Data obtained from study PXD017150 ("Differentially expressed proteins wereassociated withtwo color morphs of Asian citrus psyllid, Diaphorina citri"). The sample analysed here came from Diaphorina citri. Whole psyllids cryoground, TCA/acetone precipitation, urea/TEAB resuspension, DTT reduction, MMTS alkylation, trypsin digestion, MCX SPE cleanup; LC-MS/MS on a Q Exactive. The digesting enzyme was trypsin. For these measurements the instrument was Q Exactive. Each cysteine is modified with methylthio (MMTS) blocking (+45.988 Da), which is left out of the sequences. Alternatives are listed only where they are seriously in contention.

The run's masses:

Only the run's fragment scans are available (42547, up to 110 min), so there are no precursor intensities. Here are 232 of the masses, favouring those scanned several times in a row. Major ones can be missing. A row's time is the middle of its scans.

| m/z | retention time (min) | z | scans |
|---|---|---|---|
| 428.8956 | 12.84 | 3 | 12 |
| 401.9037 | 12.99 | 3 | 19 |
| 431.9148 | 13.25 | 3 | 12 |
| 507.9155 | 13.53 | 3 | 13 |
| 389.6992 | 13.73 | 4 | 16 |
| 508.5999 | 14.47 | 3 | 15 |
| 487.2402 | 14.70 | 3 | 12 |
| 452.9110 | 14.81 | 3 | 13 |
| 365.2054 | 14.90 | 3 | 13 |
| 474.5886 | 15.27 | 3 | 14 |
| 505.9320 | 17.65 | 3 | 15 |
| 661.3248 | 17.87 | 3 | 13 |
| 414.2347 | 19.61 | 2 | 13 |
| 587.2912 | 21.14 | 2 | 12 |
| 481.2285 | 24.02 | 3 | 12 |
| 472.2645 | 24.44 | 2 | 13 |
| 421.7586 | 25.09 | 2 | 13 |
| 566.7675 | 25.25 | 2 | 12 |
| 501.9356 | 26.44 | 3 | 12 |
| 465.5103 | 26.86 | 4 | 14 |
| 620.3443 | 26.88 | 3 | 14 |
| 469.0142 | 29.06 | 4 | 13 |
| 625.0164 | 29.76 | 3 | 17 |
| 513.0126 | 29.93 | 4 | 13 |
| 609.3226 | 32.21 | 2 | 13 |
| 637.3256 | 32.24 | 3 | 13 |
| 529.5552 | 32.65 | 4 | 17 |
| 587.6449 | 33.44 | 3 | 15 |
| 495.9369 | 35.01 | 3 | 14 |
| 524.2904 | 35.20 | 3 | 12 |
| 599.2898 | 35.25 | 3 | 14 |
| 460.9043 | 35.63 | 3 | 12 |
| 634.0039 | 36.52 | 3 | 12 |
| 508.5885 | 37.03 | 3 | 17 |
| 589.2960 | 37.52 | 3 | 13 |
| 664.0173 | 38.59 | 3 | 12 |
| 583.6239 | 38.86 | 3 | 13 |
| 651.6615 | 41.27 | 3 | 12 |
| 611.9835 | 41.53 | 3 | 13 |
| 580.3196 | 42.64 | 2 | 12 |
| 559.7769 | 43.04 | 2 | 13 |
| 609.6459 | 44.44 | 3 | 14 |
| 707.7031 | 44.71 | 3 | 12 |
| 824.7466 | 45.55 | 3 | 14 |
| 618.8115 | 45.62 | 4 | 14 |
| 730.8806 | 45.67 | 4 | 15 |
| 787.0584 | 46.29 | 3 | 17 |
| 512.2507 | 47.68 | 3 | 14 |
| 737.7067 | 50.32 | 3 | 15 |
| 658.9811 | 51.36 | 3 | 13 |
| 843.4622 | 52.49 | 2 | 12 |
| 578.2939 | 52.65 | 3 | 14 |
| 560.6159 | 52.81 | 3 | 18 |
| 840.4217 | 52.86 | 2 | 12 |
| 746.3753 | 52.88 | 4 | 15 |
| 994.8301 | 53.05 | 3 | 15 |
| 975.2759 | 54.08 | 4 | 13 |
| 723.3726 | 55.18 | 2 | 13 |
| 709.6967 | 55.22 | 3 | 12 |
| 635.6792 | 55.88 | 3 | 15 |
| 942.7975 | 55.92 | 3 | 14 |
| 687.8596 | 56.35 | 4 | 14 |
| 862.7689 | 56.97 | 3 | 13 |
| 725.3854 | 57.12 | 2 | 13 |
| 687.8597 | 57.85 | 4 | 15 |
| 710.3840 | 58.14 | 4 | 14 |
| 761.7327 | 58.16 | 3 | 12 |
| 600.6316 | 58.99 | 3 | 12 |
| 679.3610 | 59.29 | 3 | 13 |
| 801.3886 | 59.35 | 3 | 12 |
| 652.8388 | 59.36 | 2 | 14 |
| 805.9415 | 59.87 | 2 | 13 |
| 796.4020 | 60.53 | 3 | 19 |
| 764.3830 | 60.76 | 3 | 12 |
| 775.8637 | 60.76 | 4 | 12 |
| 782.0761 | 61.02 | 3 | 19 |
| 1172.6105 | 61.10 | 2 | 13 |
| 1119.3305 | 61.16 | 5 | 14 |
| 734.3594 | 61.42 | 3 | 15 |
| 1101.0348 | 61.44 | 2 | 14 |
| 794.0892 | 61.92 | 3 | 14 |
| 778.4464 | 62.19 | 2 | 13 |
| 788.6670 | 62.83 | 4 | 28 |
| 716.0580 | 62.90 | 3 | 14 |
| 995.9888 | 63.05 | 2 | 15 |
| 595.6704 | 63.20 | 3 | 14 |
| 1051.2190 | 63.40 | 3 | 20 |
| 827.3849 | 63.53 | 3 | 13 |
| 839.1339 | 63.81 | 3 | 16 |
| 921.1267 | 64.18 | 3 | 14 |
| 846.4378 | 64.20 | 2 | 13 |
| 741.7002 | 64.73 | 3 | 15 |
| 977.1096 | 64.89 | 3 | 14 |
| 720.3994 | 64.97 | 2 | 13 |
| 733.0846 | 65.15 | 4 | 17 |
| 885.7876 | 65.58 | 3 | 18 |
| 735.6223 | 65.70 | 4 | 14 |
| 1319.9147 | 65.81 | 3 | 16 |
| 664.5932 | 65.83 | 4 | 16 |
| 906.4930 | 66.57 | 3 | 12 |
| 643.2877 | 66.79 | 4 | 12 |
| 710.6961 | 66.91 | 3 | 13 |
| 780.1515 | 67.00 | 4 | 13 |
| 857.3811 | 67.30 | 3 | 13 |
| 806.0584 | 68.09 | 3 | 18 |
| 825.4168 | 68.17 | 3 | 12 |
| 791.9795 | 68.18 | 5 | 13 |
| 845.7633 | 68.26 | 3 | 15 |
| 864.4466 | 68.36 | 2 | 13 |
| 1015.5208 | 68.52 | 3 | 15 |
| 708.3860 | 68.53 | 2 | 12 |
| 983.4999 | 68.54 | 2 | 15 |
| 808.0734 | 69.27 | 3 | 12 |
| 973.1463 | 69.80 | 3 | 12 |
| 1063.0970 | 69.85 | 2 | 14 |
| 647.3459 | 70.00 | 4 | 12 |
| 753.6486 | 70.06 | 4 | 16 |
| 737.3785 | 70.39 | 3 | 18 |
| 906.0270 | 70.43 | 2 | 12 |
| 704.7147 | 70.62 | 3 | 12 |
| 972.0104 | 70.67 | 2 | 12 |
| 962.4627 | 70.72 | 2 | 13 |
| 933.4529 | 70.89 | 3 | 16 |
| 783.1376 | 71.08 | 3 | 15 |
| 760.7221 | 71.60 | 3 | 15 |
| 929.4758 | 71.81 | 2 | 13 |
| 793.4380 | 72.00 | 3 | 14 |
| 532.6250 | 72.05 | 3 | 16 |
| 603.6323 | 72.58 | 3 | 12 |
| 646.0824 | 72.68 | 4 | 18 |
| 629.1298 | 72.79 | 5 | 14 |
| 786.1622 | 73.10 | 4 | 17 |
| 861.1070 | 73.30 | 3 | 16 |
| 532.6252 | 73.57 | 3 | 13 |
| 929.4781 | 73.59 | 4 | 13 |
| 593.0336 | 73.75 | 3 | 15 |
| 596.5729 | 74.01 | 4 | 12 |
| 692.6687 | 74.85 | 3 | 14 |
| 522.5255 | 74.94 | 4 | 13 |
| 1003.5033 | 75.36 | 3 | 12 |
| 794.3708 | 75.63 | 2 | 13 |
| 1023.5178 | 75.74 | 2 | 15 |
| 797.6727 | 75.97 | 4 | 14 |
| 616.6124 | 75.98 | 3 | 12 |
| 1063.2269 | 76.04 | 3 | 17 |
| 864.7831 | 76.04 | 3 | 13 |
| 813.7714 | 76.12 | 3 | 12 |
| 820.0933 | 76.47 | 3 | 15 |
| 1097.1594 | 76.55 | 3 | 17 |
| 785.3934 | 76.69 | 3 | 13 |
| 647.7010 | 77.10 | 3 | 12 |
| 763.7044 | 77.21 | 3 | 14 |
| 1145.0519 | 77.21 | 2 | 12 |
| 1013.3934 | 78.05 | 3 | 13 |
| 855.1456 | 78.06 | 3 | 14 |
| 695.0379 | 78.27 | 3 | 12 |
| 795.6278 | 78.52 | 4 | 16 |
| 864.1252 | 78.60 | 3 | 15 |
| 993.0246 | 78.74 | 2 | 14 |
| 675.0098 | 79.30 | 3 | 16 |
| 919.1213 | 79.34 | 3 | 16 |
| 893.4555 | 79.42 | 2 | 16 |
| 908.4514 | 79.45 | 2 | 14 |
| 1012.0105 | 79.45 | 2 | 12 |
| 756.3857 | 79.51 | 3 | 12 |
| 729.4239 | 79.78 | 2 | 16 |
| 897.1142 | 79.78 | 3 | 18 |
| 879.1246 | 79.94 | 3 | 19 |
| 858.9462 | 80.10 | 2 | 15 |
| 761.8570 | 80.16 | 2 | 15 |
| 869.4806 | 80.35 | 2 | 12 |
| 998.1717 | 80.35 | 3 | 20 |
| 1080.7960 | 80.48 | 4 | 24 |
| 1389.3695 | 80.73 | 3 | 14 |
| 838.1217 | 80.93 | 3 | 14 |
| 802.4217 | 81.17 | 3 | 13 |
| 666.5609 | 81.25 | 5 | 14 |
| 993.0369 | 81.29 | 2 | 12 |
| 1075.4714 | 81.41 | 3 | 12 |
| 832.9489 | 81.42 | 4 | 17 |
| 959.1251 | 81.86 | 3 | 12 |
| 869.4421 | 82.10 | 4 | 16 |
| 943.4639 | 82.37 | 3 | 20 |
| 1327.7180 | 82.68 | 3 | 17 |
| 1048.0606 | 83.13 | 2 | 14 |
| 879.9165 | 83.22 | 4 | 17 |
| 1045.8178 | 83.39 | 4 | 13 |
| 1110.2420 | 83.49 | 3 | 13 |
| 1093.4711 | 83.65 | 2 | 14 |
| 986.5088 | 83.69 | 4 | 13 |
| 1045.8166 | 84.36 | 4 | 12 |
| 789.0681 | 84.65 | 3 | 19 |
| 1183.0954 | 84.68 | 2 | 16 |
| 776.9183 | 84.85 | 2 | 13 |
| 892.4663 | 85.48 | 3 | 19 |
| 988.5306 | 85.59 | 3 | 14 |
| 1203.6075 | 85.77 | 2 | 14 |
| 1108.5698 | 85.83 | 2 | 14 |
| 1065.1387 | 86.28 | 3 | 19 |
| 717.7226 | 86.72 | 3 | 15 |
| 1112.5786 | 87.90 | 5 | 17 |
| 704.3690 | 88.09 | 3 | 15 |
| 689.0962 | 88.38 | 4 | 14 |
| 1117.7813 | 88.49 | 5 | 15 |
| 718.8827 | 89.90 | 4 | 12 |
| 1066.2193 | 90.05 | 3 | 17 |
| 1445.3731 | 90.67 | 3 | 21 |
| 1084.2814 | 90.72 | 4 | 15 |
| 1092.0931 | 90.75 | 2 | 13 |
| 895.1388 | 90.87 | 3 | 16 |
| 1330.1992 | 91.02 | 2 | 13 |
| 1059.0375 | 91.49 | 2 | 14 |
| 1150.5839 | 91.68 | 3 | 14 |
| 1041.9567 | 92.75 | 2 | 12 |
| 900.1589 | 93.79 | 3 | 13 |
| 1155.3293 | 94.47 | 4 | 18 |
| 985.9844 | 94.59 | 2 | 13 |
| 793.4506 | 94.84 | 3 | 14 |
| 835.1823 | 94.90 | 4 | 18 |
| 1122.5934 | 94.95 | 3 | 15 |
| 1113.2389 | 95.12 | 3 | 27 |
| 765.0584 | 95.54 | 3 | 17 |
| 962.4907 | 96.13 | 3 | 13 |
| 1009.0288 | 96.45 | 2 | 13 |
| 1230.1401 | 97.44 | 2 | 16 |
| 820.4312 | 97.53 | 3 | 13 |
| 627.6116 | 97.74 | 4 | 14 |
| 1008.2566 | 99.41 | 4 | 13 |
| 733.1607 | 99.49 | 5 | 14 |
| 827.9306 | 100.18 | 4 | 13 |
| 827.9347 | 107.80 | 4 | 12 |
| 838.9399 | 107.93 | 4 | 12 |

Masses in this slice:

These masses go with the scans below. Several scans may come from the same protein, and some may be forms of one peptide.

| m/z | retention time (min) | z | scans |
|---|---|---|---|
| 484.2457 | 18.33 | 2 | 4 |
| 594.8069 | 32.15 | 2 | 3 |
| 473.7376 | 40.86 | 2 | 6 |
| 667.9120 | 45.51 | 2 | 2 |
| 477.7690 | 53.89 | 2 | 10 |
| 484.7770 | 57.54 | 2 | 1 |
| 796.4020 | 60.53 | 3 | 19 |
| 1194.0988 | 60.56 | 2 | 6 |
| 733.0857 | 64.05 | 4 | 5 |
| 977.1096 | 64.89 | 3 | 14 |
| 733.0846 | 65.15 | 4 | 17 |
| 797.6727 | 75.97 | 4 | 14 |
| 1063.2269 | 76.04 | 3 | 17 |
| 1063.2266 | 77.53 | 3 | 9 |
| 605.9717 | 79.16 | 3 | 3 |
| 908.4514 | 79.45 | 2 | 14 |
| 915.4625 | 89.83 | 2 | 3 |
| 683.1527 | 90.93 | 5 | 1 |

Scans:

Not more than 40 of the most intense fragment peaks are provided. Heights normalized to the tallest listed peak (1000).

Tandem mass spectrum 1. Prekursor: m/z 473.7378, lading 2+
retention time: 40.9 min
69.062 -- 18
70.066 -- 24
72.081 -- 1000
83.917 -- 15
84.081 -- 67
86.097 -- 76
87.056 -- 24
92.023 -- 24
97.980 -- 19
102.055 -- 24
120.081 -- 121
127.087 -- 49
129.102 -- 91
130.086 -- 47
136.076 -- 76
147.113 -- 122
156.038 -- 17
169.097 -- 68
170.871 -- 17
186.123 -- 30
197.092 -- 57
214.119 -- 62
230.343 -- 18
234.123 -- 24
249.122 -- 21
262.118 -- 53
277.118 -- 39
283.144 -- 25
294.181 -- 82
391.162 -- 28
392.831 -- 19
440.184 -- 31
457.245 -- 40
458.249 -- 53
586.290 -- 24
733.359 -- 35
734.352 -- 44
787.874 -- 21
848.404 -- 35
First choice: VNFEYFK - near certain
Matched peaks: y1 = 147.113; y2 = 294.181; y3 = 457.245; y4 = 586.290; y5 = 733.359; b2 = 214.119; y1-H2O = 129.102; y1-NH3 = 130.086; b2-NH3 = 197.092; a2 = 186.123; int. NF-CO = 234.123; int. FE-CO = 249.122; int. NF = 262.118; int. FE = 277.118; int. NFE = 391.162; int. FEY = 440.184; Imm-V = 72.081; Imm-K-NH3 = 84.081; Imm-N = 87.056; Imm-E = 102.055; Imm-F = 120.081; Imm-Y = 136.076

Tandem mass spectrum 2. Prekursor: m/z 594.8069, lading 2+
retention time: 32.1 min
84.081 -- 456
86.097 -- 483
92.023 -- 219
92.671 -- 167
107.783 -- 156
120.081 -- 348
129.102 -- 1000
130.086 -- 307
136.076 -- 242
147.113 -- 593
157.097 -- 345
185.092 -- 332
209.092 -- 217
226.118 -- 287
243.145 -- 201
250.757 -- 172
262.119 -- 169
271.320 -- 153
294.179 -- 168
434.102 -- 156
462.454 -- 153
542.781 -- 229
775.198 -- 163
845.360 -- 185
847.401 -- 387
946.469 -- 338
First choice: NKVNFEYFK - near certain
Matched peaks: y1 = 147.113; y2 = 294.179; y6 = 847.401; y7 = 946.469; b2 = 243.145; y1-H2O = 129.102; y1-NH3 = 130.086; b2-NH3 = 226.118; Imm-K-NH3 = 84.081; Imm-F = 120.081; Imm-Y = 136.076

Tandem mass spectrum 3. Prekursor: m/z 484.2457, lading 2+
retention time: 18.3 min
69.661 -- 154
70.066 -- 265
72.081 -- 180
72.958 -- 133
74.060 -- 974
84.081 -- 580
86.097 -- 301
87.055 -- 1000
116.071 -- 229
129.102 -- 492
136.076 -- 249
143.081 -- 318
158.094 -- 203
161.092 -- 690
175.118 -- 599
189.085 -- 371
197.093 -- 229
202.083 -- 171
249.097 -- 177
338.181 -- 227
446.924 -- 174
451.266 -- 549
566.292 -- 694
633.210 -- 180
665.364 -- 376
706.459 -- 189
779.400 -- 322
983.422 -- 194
First choice: TSNVDIYR - near certain
Matched peaks: y1 = 175.118; y2 = 338.181; y3 = 451.266; y4 = 566.292; y5 = 665.364; y6 = 779.400; b2 = 189.085; y1-NH3 = 158.094; a1 = 74.060; a2 = 161.092; int. SN = 202.083; Imm-V = 72.081; Imm-L/I = 86.097; Imm-N = 87.055; Imm-Y = 136.076

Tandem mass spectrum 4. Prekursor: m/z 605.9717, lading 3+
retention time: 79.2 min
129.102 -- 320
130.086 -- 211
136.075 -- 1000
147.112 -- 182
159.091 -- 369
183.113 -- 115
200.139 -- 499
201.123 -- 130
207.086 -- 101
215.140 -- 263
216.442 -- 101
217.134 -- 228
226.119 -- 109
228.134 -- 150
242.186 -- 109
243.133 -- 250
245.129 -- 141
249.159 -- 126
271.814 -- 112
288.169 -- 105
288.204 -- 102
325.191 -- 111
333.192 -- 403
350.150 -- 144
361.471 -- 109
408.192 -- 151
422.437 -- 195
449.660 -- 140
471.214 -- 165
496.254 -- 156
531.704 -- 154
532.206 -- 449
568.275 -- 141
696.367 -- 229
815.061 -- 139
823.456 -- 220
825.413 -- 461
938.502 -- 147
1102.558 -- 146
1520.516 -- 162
First choice: NIENPFYIELSYWK - near certain
Matched peaks: y1 = 147.112; y2 = 333.192; y3 = 496.254; y5 = 696.367; y6 = 825.413; y7 = 938.502; b2 = 228.134; b4 = 471.214; b5 = 568.275; y1-H2O = 129.102; y1-NH3 = 130.086; a2 = 200.139; int. LS-H2O = 183.113; int. LS = 201.123; int. IE-CO = 215.140; int. PF-CO = 217.134; int. IE = 243.133; int. PF = 245.129; int. YW = 350.150; int. PFY = 408.192; Imm-Y = 136.075; Imm-W = 159.091

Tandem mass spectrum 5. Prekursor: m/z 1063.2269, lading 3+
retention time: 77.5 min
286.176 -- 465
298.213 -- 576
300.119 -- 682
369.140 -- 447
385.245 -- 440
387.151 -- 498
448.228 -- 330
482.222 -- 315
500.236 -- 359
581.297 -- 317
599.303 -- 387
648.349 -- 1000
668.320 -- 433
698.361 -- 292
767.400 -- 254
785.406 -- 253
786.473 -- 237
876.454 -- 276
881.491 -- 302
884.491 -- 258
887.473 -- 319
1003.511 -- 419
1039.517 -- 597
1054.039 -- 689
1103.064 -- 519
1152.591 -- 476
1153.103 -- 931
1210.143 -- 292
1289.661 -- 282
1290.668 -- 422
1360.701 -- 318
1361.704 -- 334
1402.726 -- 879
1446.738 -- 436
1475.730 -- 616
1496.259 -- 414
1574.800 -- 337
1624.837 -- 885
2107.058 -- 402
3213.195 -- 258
First choice: VVVSPDSSIVVTGSSSLVNAHLYLDSISWR - very likely
Matched peaks: y3 = 448.228; y5 = 648.349; y7 = 876.454; y8 = 1039.517; y9 = 1152.591; y10 = 1289.661; y11 = 1360.701; y15^2 = 887.473; y20^2 = 1103.064; b3 = 298.213; b4 = 385.245; b27-H2O^2 = 1361.704; int. VVS = 286.176; int. SPD = 300.119; int. SPDS = 387.151; int. PDSSI = 500.236; int. PDSSIV = 599.303; y10+i = 1290.668

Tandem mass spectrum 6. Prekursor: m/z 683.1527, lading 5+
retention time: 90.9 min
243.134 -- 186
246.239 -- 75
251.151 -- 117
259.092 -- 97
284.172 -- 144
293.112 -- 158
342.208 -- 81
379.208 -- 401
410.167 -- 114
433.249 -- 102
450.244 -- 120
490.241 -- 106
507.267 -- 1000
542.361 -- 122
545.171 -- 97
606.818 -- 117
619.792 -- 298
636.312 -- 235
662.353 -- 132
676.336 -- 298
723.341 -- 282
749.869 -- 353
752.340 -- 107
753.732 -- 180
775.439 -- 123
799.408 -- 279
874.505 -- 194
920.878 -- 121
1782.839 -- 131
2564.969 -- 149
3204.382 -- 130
First choice: LETSHFSLHEGIFVPLNSHLIVSMSEGAGFR - very likely
Matched peaks: y3 = 379.208; y4 = 450.244; y5 = 507.267; y6 = 636.312; y7 = 723.341; b2 = 243.134; b11^2 = 619.792; b12^2 = 676.336; b13^2 = 749.869; b14^2 = 799.408; y5-NH3 = 490.241; int. LH = 251.151

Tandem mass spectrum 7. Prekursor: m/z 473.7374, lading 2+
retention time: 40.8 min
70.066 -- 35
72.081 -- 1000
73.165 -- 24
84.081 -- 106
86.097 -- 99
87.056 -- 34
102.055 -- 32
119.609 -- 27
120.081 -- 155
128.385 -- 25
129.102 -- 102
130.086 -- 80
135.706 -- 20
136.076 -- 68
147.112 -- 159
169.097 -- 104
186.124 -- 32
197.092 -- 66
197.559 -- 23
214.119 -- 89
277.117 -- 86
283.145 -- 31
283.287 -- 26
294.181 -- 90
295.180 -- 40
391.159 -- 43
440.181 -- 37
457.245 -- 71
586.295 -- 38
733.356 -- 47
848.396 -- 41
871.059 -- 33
Same precursor as scan 1 and at about the same time. Recurring here: that scan's b2, y1, y2, y3 and y5.
First choice: VNFEYFK - near certain
Matched peaks: y1 = 147.112; y2 = 294.181; y3 = 457.245; y5 = 733.356; b2 = 214.119; y1-H2O = 129.102; y1-NH3 = 130.086; b2-NH3 = 197.092; a2 = 186.124; int. FE = 277.117; int. NFE = 391.159; int. FEY = 440.181; Imm-V = 72.081; Imm-K-NH3 = 84.081; Imm-N = 87.056; Imm-E = 102.055; Imm-F = 120.081; Imm-Y = 136.076

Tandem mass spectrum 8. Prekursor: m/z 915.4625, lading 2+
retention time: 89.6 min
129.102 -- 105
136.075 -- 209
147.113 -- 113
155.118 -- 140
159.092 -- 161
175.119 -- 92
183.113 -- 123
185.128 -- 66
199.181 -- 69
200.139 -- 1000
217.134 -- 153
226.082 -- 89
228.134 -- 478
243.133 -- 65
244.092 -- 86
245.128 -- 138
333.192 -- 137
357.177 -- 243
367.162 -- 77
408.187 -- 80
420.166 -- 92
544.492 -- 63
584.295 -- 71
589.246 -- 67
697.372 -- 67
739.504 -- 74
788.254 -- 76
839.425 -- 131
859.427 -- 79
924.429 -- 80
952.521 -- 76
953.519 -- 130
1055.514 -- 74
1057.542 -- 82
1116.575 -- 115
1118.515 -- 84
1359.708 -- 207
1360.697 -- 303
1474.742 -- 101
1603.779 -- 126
Relative to scan 4, the neutral mass is about 14.02 Da heavier. The peaks in common include that scan's b2, y1 and y2. Shifted by that mass: scan 4's y6 to 839.425, y7 to 952.521.
First choice: NIENPFYIE(+14.02)LSYWK - very likely
Matched peaks: y1 = 147.113; y2 = 333.192; y6 = 839.425; y7 = 952.521; y10 = 1359.708; b2 = 228.134; b3 = 357.177; y1-H2O = 129.102; a2 = 200.139; int. PF-CO = 217.134; int. EN-H2O = 226.082; int. IE = 243.133; int. EN = 244.092; int. PF = 245.128; Imm-Y = 136.075; Imm-W = 159.092

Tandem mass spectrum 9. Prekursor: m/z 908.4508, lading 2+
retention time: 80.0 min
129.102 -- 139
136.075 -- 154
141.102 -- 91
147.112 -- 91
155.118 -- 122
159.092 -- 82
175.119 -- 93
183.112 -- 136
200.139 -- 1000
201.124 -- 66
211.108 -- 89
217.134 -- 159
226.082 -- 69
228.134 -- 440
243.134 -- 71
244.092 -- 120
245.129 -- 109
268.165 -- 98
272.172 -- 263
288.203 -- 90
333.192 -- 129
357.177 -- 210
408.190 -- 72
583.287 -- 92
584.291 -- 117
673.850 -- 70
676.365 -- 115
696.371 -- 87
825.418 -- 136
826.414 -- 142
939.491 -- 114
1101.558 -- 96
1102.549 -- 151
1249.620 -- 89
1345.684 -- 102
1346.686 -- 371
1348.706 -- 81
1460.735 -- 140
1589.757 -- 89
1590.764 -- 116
The same neutral mass as scan 4, at another charge. The peaks in common include scan 4's b2, y1, y2, y5 and y6.
First choice: NIENPFYIELSYWK - near certain
Matched peaks: y1 = 147.112; y2 = 333.192; y4 = 583.287; y5 = 696.371; y6 = 825.418; y8 = 1101.558; y10 = 1345.684; b2 = 228.134; b3 = 357.177; y1-H2O = 129.102; b2-NH3 = 211.108; a2 = 200.139; int. LS-H2O = 183.112; int. LS = 201.124; int. PF-CO = 217.134; int. EN-H2O = 226.082; int. IE = 243.134; int. EN = 244.092; int. PF = 245.129; int. PFY = 408.190; Imm-Y = 136.075; Imm-W = 159.092; y6+i = 826.414

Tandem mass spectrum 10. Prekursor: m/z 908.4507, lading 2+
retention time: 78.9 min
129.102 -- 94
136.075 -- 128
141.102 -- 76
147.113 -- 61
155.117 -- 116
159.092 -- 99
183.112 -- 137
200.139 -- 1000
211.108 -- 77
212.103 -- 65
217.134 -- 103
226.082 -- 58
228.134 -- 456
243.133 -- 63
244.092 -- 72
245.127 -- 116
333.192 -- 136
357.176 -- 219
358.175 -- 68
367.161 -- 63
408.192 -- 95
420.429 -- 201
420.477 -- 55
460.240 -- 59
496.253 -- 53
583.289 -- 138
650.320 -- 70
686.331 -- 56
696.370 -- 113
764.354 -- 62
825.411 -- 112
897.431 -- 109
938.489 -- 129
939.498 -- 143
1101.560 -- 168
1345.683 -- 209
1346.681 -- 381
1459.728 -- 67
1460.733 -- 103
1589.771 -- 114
Same precursor as scan 9. The peaks in common include scan 9's b3, y1, y2, y4, y5, y6, y8 and y10.
First choice: NIENPFYIELSYWK - near certain
Matched peaks: y1 = 147.113; y2 = 333.192; y3 = 496.253; y4 = 583.289; y5 = 696.370; y6 = 825.411; y7 = 938.489; y8 = 1101.560; y10 = 1345.683; y11 = 1459.728; b2 = 228.134; b3 = 357.176; y1-H2O = 129.102; b2-NH3 = 211.108; a2 = 200.139; int. NP = 212.103; int. PF-CO = 217.134; int. EN-H2O = 226.082; int. IE = 243.133; int. EN = 244.092; int. PF = 245.127; int. PFY = 408.192; int. PFYIE = 650.320; Imm-Y = 136.075; Imm-W = 159.092; y7+i = 939.498; y11+i = 1460.733

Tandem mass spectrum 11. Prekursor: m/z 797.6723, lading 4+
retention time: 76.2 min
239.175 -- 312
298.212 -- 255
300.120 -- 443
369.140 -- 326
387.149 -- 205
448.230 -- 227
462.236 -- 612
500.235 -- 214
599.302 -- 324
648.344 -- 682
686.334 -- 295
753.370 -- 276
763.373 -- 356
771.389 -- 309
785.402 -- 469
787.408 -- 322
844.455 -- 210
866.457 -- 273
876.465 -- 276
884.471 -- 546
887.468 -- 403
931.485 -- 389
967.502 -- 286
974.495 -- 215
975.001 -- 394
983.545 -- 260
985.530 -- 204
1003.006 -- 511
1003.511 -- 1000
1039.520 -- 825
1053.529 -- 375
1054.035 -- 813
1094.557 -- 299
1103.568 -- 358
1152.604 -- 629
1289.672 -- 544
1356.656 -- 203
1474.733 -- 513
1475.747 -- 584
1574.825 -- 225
The same neutral mass as scan 5, at another charge. Recurring here: that scan's b3, y3, y5, y7, y8, y9, y10 and y15^2.
First choice: VVVSPDSSIVVTGSSSLVNAHLYLDSISWR - near certain
Matched peaks: y3 = 448.230; y5 = 648.344; y6 = 763.373; y7 = 876.465; y8 = 1039.520; y9 = 1152.604; y10 = 1289.672; y12 = 1474.733; y13^2 = 787.408; y15^2 = 887.468; y17^2 = 974.495; y18^2 = 1003.006; y19^2 = 1053.529; b3 = 298.212; b8 = 771.389; b9 = 884.471; b10 = 983.545; y20-NH3^2 = 1094.557; b8-H2O = 753.370; b9-H2O = 866.457; int. SPD = 300.120; int. SPDS = 387.149; int. PDSSI = 500.235; int. PDSSIV = 599.302; y17^2+i = 975.001; y18^2+i = 1003.511; y19^2+i = 1054.035; y12+i = 1475.747

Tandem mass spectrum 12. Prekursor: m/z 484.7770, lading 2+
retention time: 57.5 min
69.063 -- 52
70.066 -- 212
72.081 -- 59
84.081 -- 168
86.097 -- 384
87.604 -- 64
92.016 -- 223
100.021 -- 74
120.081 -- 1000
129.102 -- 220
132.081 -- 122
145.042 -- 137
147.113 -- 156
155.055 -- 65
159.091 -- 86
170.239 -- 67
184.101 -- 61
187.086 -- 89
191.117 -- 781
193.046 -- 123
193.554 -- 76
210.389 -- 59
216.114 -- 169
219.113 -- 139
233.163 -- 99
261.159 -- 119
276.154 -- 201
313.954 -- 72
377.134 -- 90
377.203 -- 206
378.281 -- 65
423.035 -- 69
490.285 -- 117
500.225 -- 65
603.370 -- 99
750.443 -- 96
First choice: no reliable match

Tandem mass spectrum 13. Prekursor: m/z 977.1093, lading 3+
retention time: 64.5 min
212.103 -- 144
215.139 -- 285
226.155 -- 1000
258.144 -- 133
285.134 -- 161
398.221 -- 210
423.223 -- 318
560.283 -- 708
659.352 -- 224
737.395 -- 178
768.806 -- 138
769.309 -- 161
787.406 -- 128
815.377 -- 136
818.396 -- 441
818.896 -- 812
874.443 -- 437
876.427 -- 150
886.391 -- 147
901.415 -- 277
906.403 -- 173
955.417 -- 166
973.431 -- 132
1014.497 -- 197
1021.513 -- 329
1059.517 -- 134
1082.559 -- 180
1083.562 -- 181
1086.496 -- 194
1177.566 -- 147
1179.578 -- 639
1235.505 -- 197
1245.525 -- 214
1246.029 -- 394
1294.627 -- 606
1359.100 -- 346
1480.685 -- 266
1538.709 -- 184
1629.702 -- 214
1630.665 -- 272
First choice: TIPKPATNQCSLCWDGTFSQVHFEK - near certain
Matched peaks: y3 = 423.223; y4 = 560.283; y5 = 659.352; y6 = 787.406; y7 = 874.443; y8 = 1021.513; y10 = 1179.578; y12 = 1480.685; y13 = 1629.702; y21^2 = 1245.525; b2 = 215.139; y2-H2O = 258.144; y15-H2O^2 = 906.403; int. PK = 226.155; int. HF = 285.134; y21^2+i = 1246.029

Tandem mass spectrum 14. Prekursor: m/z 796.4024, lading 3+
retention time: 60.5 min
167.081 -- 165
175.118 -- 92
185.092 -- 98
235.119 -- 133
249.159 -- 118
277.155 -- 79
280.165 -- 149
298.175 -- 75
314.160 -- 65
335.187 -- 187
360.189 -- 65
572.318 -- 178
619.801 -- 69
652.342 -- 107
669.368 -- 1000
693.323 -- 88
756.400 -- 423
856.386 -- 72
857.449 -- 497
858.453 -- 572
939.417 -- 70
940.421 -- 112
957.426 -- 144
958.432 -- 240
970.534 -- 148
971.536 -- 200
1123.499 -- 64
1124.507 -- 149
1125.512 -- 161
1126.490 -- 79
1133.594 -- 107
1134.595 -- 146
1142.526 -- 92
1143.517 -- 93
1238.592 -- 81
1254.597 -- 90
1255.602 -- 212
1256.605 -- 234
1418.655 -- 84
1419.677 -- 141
First choice: HPPICVYTPSLYLTSPPTQAR - near certain
Matched peaks: y1 = 175.118; y5 = 572.318; y6 = 669.368; y6^2 = 335.187; y7 = 756.400; y8 = 857.449; y9 = 970.534; y10 = 1133.594; b2 = 235.119; b6 = 693.323; b7 = 856.386; b8 = 957.426; b11 = 1254.597; y6-NH3 = 652.342; b3-H2O = 314.160; b8-H2O = 939.417; b10-H2O = 1123.499; int. PS-H2O = 167.081; int. PS = 185.092; int. LY-CO = 249.159; int. LY = 277.155; int. PSL-H2O = 280.165; int. PSL = 298.175; y10+i = 1134.595

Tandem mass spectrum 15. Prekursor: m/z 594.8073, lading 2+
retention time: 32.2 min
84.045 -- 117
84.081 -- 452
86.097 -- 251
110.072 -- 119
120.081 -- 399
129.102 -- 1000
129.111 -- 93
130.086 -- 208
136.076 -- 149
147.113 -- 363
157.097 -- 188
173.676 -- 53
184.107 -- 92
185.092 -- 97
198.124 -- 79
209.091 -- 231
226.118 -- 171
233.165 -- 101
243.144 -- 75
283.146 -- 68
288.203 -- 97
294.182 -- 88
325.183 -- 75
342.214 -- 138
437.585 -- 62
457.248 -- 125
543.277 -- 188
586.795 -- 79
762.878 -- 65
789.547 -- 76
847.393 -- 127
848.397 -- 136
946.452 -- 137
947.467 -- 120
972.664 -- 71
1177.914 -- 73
The same precursor as scan 2 and at about the same time. Shared peaks include scan 2's b2, y1, y2, y6 and y7.
First choice: NKVNFEYFK - near certain
Matched peaks: y1 = 147.113; y2 = 294.182; y3 = 457.248; y6 = 847.393; y7 = 946.452; b2 = 243.144; b3 = 342.214; y1-H2O = 129.102; y1-NH3 = 130.086; b2-NH3 = 226.118; b3-NH3 = 325.183; Imm-E-H2O = 84.045; Imm-K-NH3 = 84.081; Imm-F = 120.081; Imm-Y = 136.076; y6+i = 848.397

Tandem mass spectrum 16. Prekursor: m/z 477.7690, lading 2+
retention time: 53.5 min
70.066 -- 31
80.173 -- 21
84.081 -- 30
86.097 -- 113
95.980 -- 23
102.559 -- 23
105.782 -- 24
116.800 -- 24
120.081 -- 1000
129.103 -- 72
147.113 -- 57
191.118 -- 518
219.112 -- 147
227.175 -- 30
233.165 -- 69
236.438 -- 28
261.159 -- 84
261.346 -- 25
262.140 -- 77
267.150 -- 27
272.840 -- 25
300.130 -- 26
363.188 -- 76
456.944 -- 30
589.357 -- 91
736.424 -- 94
First choice: AFFLLTDK - near certain
Matched peaks: y1 = 147.113; y2 = 262.140; y3 = 363.188; y5 = 589.357; y6 = 736.424; b2 = 219.112; y1-H2O = 129.103; a2 = 191.118; int. LL = 227.175; int. FL-CO = 233.165; int. FL = 261.159; Imm-K-NH3 = 84.081; Imm-L/I = 86.097; Imm-F = 120.081

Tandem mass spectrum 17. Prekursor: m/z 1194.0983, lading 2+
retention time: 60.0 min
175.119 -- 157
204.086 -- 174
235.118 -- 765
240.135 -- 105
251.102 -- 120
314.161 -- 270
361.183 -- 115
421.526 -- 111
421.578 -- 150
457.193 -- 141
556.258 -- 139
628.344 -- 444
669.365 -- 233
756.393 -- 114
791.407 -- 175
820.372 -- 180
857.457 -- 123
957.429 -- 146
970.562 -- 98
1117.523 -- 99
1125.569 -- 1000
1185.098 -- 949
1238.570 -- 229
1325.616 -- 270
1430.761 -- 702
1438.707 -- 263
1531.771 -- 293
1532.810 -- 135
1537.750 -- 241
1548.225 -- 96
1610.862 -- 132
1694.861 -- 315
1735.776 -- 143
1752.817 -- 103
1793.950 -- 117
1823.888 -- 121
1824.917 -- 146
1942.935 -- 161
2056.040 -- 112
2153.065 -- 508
The same neutral mass as scan 14, in a different charge state and at about the same time. The peaks in common include scan 14's b2, b8, y1, y6, y7 and y8.
First choice: HPPICVYTPSLYLTSPPTQAR - near certain
Matched peaks: y1 = 175.119; y6 = 669.365; y7 = 756.393; y8 = 857.457; y13 = 1430.761; y15 = 1694.861; y16 = 1793.950; y17 = 1942.935; y18 = 2056.040; y19 = 2153.065; y20^2 = 1125.569; b2 = 235.118; b8 = 957.429; b3-H2O = 314.161; p-H2O^2 = 1185.098; int. PPIC = 457.193; int. PPICV = 556.258

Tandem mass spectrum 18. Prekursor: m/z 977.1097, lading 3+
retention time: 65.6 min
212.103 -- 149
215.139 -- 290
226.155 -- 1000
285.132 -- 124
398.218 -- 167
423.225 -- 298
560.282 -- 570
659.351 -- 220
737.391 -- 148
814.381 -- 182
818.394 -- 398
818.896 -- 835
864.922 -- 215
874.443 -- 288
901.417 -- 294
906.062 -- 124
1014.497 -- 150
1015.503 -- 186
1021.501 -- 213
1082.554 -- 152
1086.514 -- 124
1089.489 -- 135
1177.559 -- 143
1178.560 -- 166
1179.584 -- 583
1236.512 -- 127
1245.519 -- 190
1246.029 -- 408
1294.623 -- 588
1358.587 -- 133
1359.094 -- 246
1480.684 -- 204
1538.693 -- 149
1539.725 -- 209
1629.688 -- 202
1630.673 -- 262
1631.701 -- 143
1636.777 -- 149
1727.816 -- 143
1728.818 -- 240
Same precursor as scan 13. Shared peaks include that scan's y4, y5, y7, y8, y10, y12, y13 and y21^2.
First choice: TIPKPATNQCSLCWDGTFSQVHFEK - very likely
Matched peaks: y3 = 423.225; y4 = 560.282; y5 = 659.351; y7 = 874.443; y8 = 1021.501; y10 = 1179.584; y12 = 1480.684; y13 = 1629.688; y21^2 = 1245.519; b2 = 215.139; y21-H2O^2 = 1236.512; y21^2+i = 1246.029

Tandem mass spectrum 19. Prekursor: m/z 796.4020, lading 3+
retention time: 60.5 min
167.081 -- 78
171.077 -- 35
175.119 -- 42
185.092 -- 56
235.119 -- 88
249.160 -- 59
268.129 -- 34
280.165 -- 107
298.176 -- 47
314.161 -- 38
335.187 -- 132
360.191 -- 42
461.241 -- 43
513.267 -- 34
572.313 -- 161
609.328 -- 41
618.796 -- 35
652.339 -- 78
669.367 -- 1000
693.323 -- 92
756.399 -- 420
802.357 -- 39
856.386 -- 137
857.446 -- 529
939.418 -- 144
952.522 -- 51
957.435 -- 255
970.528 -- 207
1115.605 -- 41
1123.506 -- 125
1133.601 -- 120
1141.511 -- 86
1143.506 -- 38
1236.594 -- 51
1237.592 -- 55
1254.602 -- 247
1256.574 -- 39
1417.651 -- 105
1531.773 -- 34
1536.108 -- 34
Same precursor as scan 14 and at about the same time. Recurring here: that scan's y1, y5, y6, y6^2, y7, y8, y9 and y10.
First choice: HPPICVYTPSLYLTSPPTQAR - near certain
Matched peaks: y1 = 175.119; y5 = 572.313; y6 = 669.367; y6^2 = 335.187; y7 = 756.399; y8 = 857.446; y9 = 970.528; y10 = 1133.601; b2 = 235.119; b6 = 693.323; b7 = 856.386; b8 = 957.435; b10 = 1141.511; b11 = 1254.602; b12 = 1417.651; y6-NH3 = 652.339; y9-H2O = 952.522; b3-H2O = 314.161; b8-H2O = 939.418; b10-H2O = 1123.506; b11-H2O = 1236.594; b11-H2O^2 = 618.796; int. PS-H2O = 167.081; int. PS = 185.092; int. PSL-H2O = 280.165; int. PSL = 298.176; int. VYTP = 461.241; b11-H2O+i = 1237.592

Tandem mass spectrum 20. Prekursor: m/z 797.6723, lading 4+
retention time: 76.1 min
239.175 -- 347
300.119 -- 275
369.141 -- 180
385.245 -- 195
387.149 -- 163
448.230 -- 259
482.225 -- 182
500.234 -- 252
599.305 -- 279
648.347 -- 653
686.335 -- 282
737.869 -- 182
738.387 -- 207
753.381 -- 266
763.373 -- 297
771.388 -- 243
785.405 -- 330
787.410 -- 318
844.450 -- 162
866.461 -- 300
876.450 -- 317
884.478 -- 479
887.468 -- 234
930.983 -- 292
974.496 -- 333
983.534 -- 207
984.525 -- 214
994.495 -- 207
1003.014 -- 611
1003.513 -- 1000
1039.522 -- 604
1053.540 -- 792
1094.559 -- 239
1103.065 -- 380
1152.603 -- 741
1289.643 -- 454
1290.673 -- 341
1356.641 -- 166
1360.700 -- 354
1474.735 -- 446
The same precursor as scan 11 and at about the same time. Shared peaks include that scan's y8, y9, y12, y13^2, y15^2, y17^2, y18^2 and y19^2.
First choice: VVVSPDSSIVVTGSSSLVNAHLYLDSISWR - near certain
Matched peaks: y3 = 448.230; y5 = 648.347; y6 = 763.373; y7 = 876.450; y8 = 1039.522; y9 = 1152.603; y11 = 1360.700; y12 = 1474.735; y12^2 = 737.869; y13^2 = 787.410; y15^2 = 887.468; y16^2 = 930.983; y17^2 = 974.496; y18^2 = 1003.014; y19^2 = 1053.540; y20^2 = 1103.065; b4 = 385.245; b8 = 771.388; b9 = 884.478; b10 = 983.534; y18-NH3^2 = 994.495; y20-NH3^2 = 1094.559; b8-H2O = 753.381; b9-H2O = 866.461; int. SPD = 300.119; int. SPDS = 387.149; int. PDSSI = 500.234; int. PDSSIV = 599.305; y18^2+i = 1003.513

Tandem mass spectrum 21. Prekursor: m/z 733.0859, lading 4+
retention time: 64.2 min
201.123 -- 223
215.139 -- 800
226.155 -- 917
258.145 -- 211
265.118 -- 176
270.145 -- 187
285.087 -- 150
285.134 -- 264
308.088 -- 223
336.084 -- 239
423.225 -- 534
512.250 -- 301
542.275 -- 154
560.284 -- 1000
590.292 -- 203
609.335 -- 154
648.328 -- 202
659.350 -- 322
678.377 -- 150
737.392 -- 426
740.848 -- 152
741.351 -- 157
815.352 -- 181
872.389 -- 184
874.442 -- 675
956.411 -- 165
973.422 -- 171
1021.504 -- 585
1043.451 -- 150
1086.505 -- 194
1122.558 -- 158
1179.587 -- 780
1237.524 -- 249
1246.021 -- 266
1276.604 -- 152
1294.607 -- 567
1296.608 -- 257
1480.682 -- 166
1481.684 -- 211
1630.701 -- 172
The same neutral mass as scan 18, in a different charge state. Shared peaks include scan 18's b2, y3, y4, y5, y7, y8, y10 and y12.
First choice: TIPKPATNQCSLCWDGTFSQVHFEK - very likely
Matched peaks: y3 = 423.225; y4 = 560.284; y5 = 659.350; y7 = 874.442; y8 = 1021.504; y9 = 1122.558; y10 = 1179.587; y10^2 = 590.292; y11 = 1294.607; y12 = 1480.682; y12^2 = 740.848; y13^2 = 815.352; b2 = 215.139; y2-H2O = 258.145; y4-H2O = 542.275; y11-H2O = 1276.604; int. SL = 201.123; int. PK = 226.155; int. PAT = 270.145; int. HF = 285.134; int. CW-CO = 308.088; int. CW = 336.084; int. PATNQ = 512.250; int. PKPATN = 609.335; y12^2+i = 741.351; y12+i = 1481.684

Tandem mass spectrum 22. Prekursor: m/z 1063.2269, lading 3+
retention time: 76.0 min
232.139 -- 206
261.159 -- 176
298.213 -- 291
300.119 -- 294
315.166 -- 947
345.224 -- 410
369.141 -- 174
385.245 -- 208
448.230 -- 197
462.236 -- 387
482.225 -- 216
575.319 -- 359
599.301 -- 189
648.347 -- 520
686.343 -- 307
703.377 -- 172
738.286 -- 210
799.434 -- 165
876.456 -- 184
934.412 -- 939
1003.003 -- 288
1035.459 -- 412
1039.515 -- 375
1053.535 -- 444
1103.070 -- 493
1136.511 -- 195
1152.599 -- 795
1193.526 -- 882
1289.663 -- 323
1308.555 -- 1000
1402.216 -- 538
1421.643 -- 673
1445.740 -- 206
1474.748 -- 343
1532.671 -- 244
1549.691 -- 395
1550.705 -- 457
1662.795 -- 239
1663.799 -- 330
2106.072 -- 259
The same precursor as scan 5. The peaks in common include that scan's b4, y3, y5, y7, y8, y9, y10 and y20^2.
First choice: VVVSPDSSIVVTGSSSLVNAHLYLDSISWR - very likely
Matched peaks: y3 = 448.230; y5 = 648.347; y7 = 876.456; y8 = 1039.515; y9 = 1152.599; y10 = 1289.663; y12 = 1474.748; y18^2 = 1003.003; y19 = 2106.072; y19^2 = 1053.535; y20^2 = 1103.070; y26^2 = 1402.216; y27^2 = 1445.740; b3 = 298.213; b4 = 385.245; int. SPD = 300.119; int. PDSSIV = 599.301

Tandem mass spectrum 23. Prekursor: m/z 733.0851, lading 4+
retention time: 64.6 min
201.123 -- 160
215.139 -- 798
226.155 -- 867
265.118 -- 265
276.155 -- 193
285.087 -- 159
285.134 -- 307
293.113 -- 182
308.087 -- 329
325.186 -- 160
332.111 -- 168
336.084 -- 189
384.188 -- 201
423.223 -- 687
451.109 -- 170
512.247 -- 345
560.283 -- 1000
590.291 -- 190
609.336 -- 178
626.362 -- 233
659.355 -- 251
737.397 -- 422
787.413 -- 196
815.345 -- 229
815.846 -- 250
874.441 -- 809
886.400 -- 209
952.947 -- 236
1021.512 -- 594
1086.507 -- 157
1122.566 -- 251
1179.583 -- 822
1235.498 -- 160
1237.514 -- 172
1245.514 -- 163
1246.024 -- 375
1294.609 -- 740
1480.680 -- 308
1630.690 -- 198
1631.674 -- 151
The same precursor as scan 21 and at about the same time. The peaks in common include scan 21's y7, y8, y9, y10, y10^2, y11, y12 and y13^2.
First choice: TIPKPATNQCSLCWDGTFSQVHFEK - near certain
Matched peaks: y2 = 276.155; y3 = 423.223; y4 = 560.283; y5 = 659.355; y6 = 787.413; y7 = 874.441; y8 = 1021.512; y9 = 1122.566; y10 = 1179.583; y10^2 = 590.291; y11 = 1294.609; y12 = 1480.680; y13^2 = 815.345; y21^2 = 1245.514; b2 = 215.139; int. SL = 201.123; int. PK = 226.155; int. HF = 285.134; int. CW-CO = 308.087; int. CW = 336.084; int. PATN = 384.188; int. CWD = 451.109; int. PATNQ = 512.247; int. PKPATN = 609.336; y13^2+i = 815.846; y21^2+i = 1246.024

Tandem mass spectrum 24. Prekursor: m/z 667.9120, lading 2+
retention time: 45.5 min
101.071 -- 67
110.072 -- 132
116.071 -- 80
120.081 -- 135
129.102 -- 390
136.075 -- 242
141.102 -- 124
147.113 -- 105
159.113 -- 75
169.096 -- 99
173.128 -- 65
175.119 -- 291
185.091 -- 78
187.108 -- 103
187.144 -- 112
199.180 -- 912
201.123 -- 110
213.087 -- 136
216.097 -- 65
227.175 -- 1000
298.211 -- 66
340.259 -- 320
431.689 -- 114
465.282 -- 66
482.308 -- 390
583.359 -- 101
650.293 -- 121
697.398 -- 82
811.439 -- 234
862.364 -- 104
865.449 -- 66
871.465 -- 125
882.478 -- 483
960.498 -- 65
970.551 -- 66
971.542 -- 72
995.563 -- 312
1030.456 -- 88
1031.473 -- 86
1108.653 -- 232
First choice: LIIIANNTPPLR - near certain
Matched peaks: y1 = 175.119; y4 = 482.308; y5 = 583.359; y6 = 697.398; y7 = 811.439; y8 = 882.478; y9 = 995.563; y10 = 1108.653; b2 = 227.175; b3 = 340.259; y4-NH3 = 465.282; y8-NH3 = 865.449; a2 = 199.180; int. NT = 216.097; int. IIA = 298.211

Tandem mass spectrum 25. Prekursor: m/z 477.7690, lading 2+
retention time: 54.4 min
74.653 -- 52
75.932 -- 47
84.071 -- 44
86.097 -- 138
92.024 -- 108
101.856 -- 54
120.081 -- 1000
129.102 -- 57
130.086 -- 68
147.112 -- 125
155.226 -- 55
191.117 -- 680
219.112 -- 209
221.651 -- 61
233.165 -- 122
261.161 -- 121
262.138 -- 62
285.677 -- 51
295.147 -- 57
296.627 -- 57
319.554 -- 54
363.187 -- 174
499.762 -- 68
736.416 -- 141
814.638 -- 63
The same precursor as scan 16. Recurring here: scan 16's b2, y1, y2, y3 and y6.
First choice: AFFLLTDK - near certain
Matched peaks: y1 = 147.112; y2 = 262.138; y3 = 363.187; y6 = 736.416; b2 = 219.112; y1-H2O = 129.102; y1-NH3 = 130.086; a2 = 191.117; int. FL-CO = 233.165; int. FL = 261.161; Imm-L/I = 86.097; Imm-F = 120.081

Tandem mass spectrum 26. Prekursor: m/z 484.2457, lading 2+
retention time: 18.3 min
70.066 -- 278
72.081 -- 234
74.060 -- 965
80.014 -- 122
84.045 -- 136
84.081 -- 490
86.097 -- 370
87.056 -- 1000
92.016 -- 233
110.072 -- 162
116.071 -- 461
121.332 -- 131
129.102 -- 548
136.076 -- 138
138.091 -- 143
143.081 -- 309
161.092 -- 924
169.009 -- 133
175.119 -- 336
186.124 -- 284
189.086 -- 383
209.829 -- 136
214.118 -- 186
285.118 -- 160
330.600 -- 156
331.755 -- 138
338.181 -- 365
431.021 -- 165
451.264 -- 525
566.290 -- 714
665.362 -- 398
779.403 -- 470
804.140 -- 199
Same precursor as scan 3 and at about the same time. Recurring here: scan 3's b2, y1, y2, y3, y4, y5 and y6.
First choice: TSNVDIYR - near certain
Matched peaks: y1 = 175.119; y2 = 338.181; y3 = 451.264; y4 = 566.290; y5 = 665.362; y6 = 779.403; b2 = 189.086; b3-H2O = 285.118; a1 = 74.060; a2 = 161.092; int. NV-CO = 186.124; int. NV = 214.118; Imm-V = 72.081; Imm-L/I = 86.097; Imm-N = 87.056; Imm-Y = 136.076

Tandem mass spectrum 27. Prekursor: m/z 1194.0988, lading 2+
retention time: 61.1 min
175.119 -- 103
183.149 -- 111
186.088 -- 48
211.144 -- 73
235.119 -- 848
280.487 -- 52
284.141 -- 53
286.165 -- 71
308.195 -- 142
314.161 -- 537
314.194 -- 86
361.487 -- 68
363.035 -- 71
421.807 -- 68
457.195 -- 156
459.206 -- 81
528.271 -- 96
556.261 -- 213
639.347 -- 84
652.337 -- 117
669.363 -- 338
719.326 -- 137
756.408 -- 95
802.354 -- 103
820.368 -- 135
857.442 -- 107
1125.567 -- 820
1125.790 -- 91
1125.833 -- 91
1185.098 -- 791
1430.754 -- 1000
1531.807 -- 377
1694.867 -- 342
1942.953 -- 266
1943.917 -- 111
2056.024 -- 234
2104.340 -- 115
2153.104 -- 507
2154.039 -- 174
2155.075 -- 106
Same precursor as scan 17. The peaks in common include that scan's y7, y8, y13, y15, y17, y18, y19 and y20^2.
First choice: HPPICVYTPSLYLTSPPTQAR - near certain
Matched peaks: y1 = 175.119; y6 = 669.363; y7 = 756.408; y8 = 857.442; y13 = 1430.754; y14 = 1531.807; y15 = 1694.867; y17 = 1942.953; y18 = 2056.024; y19 = 2153.104; y20^2 = 1125.567; b2 = 235.119; y6-NH3 = 652.337; b3-H2O = 314.161; p-H2O^2 = 1185.098; int. PI-CO = 183.149; int. PI = 211.144; int. PPI = 308.195; int. PPIC = 457.195; int. PICV = 459.206; int. PPICV = 556.261; int. PPICVY = 719.326

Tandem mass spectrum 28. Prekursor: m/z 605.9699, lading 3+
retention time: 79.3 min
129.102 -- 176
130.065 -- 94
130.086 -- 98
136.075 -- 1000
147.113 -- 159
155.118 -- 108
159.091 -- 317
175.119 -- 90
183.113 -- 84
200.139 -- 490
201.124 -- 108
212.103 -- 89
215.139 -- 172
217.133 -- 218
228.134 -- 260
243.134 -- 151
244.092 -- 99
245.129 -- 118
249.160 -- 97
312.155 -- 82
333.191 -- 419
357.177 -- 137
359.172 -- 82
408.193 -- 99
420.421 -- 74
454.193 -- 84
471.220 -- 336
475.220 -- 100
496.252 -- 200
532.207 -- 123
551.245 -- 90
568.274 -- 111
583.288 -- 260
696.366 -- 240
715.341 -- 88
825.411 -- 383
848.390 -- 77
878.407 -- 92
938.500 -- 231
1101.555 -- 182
The same neutral mass as scan 9, at another charge. Recurring here: scan 9's b2, b3, y1, y2, y4, y5, y6 and y8.
First choice: NIENPFYIELSYWK - near certain
Matched peaks: y1 = 147.113; y2 = 333.191; y3 = 496.252; y4 = 583.288; y5 = 696.366; y6 = 825.411; y7 = 938.500; y8 = 1101.555; b2 = 228.134; b3 = 357.177; b4 = 471.220; b5 = 568.274; b6 = 715.341; b7 = 878.407; y1-H2O = 129.102; y1-NH3 = 130.086; b4-NH3 = 454.193; b5-NH3 = 551.245; a2 = 200.139; int. LS-H2O = 183.113; int. LS = 201.124; int. NP = 212.103; int. IE-CO = 215.139; int. PF-CO = 217.133; int. IE = 243.134; int. EN = 244.092; int. PF = 245.129; int. NPF = 359.172; int. PFY = 408.193; Imm-Y = 136.075; Imm-W = 159.091

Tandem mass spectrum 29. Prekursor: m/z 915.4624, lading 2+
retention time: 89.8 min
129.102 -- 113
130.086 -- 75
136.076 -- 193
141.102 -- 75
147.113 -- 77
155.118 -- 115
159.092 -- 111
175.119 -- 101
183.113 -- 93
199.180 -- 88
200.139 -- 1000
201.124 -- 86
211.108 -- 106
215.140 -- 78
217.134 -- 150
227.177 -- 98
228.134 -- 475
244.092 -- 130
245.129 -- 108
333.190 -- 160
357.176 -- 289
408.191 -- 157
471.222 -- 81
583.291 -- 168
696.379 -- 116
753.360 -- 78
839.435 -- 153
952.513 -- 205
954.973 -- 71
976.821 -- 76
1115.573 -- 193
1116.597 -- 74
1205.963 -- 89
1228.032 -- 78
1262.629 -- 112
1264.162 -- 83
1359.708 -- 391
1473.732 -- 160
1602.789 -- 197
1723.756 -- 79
Same precursor as scan 8 and at about the same time. The peaks in common include that scan's b2, b3, y1, y2, y6, y7 and y10.
First choice: NIENPFYIE(+14.02)LSYWK - very likely
Matched peaks: y1 = 147.113; y2 = 333.190; y4 = 583.291; y5 = 696.379; y6 = 839.435; y7 = 952.513; y8 = 1115.573; y9 = 1262.629; y10 = 1359.708; y11 = 1473.732; y12 = 1602.789; b2 = 228.134; b3 = 357.176; b4 = 471.222; y1-H2O = 129.102; y1-NH3 = 130.086; b2-NH3 = 211.108; a2 = 200.139; int. LS-H2O = 183.113; int. LS = 201.124; int. PF-CO = 217.134; int. EN = 244.092; int. PF = 245.129; int. PFY = 408.191; Imm-Y = 136.076; Imm-W = 159.092

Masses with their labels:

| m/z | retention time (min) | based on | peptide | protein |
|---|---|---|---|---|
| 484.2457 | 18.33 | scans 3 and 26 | TSNVDIYR | Uncharacterized protein LOC113469268 (A0A3Q0J7F0) |
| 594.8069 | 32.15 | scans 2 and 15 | NKVNFEYFK | Uncharacterized protein LOC113469268 (A0A3Q0J7F0) |
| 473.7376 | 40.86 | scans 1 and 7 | VNFEYFK | Uncharacterized protein LOC113469268 (A0A3Q0J7F0) |
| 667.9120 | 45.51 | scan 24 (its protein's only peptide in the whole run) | LIIIANNTPPLR | Large ribosomal subunit protein eL30 (A0A3Q0IX82) (rests on one peptide) |
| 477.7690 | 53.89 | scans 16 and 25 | AFFLLTDK | Uncharacterized protein LOC113469268 (A0A3Q0J7F0) |
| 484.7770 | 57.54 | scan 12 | unassigned | - |
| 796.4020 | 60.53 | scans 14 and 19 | HPPICVYTPSLYLTSPPTQAR | Uncharacterized protein LOC113469268 (A0A3Q0J7F0) |
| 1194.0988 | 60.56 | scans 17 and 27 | HPPICVYTPSLYLTSPPTQAR | Uncharacterized protein LOC113469268 (A0A3Q0J7F0) |
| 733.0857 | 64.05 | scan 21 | TIPKPATNQCSLCWDGTFSQVHFEK | Uncharacterized protein LOC113469268 (A0A3Q0J7F0) |
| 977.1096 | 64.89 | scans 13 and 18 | TIPKPATNQCSLCWDGTFSQVHFEK | Uncharacterized protein LOC113469268 (A0A3Q0J7F0) |
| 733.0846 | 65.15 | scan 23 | TIPKPATNQCSLCWDGTFSQVHFEK | Uncharacterized protein LOC113469268 (A0A3Q0J7F0) |
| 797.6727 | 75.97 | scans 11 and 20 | VVVSPDSSIVVTGSSSLVNAHLYLDSISWR | Uncharacterized protein LOC113469268 (A0A3Q0J7F0) |
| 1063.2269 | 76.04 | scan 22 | VVVSPDSSIVVTGSSSLVNAHLYLDSISWR | Uncharacterized protein LOC113469268 (A0A3Q0J7F0) |
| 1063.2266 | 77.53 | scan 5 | VVVSPDSSIVVTGSSSLVNAHLYLDSISWR | Uncharacterized protein LOC113469268 (A0A3Q0J7F0) |
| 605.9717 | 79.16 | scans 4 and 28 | NIENPFYIELSYWK | Uncharacterized protein LOC113469268 (A0A3Q0J7F0) |
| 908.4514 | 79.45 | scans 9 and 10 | NIENPFYIELSYWK | Uncharacterized protein LOC113469268 (A0A3Q0J7F0) |
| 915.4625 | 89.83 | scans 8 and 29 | NIENPFYIE(+14.02)LSYWK | Uncharacterized protein LOC113469268 (A0A3Q0J7F0) |
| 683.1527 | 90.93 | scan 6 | LETSHFSLHEGIFVPLNSHLIVSMSEGAGFR | Uncharacterized protein LOC113469268 (A0A3Q0J7F0) |

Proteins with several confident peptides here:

- Scans 1, 2, 3, 4, 5, 6, 7, 8, 9, 10, 11, 13, 14, 15, 16, 17, 18, 19, 20, 21, 22, 23, 25, 26, 27, 28 and 29: 9 peptides of Uncharacterized protein LOC113469268 (LOC113469268, A0A3Q0J7F0). These scans cover residues 20-65, 74-81, 250-271, 435-464, 471-501 and 524-532 of its 553 residues.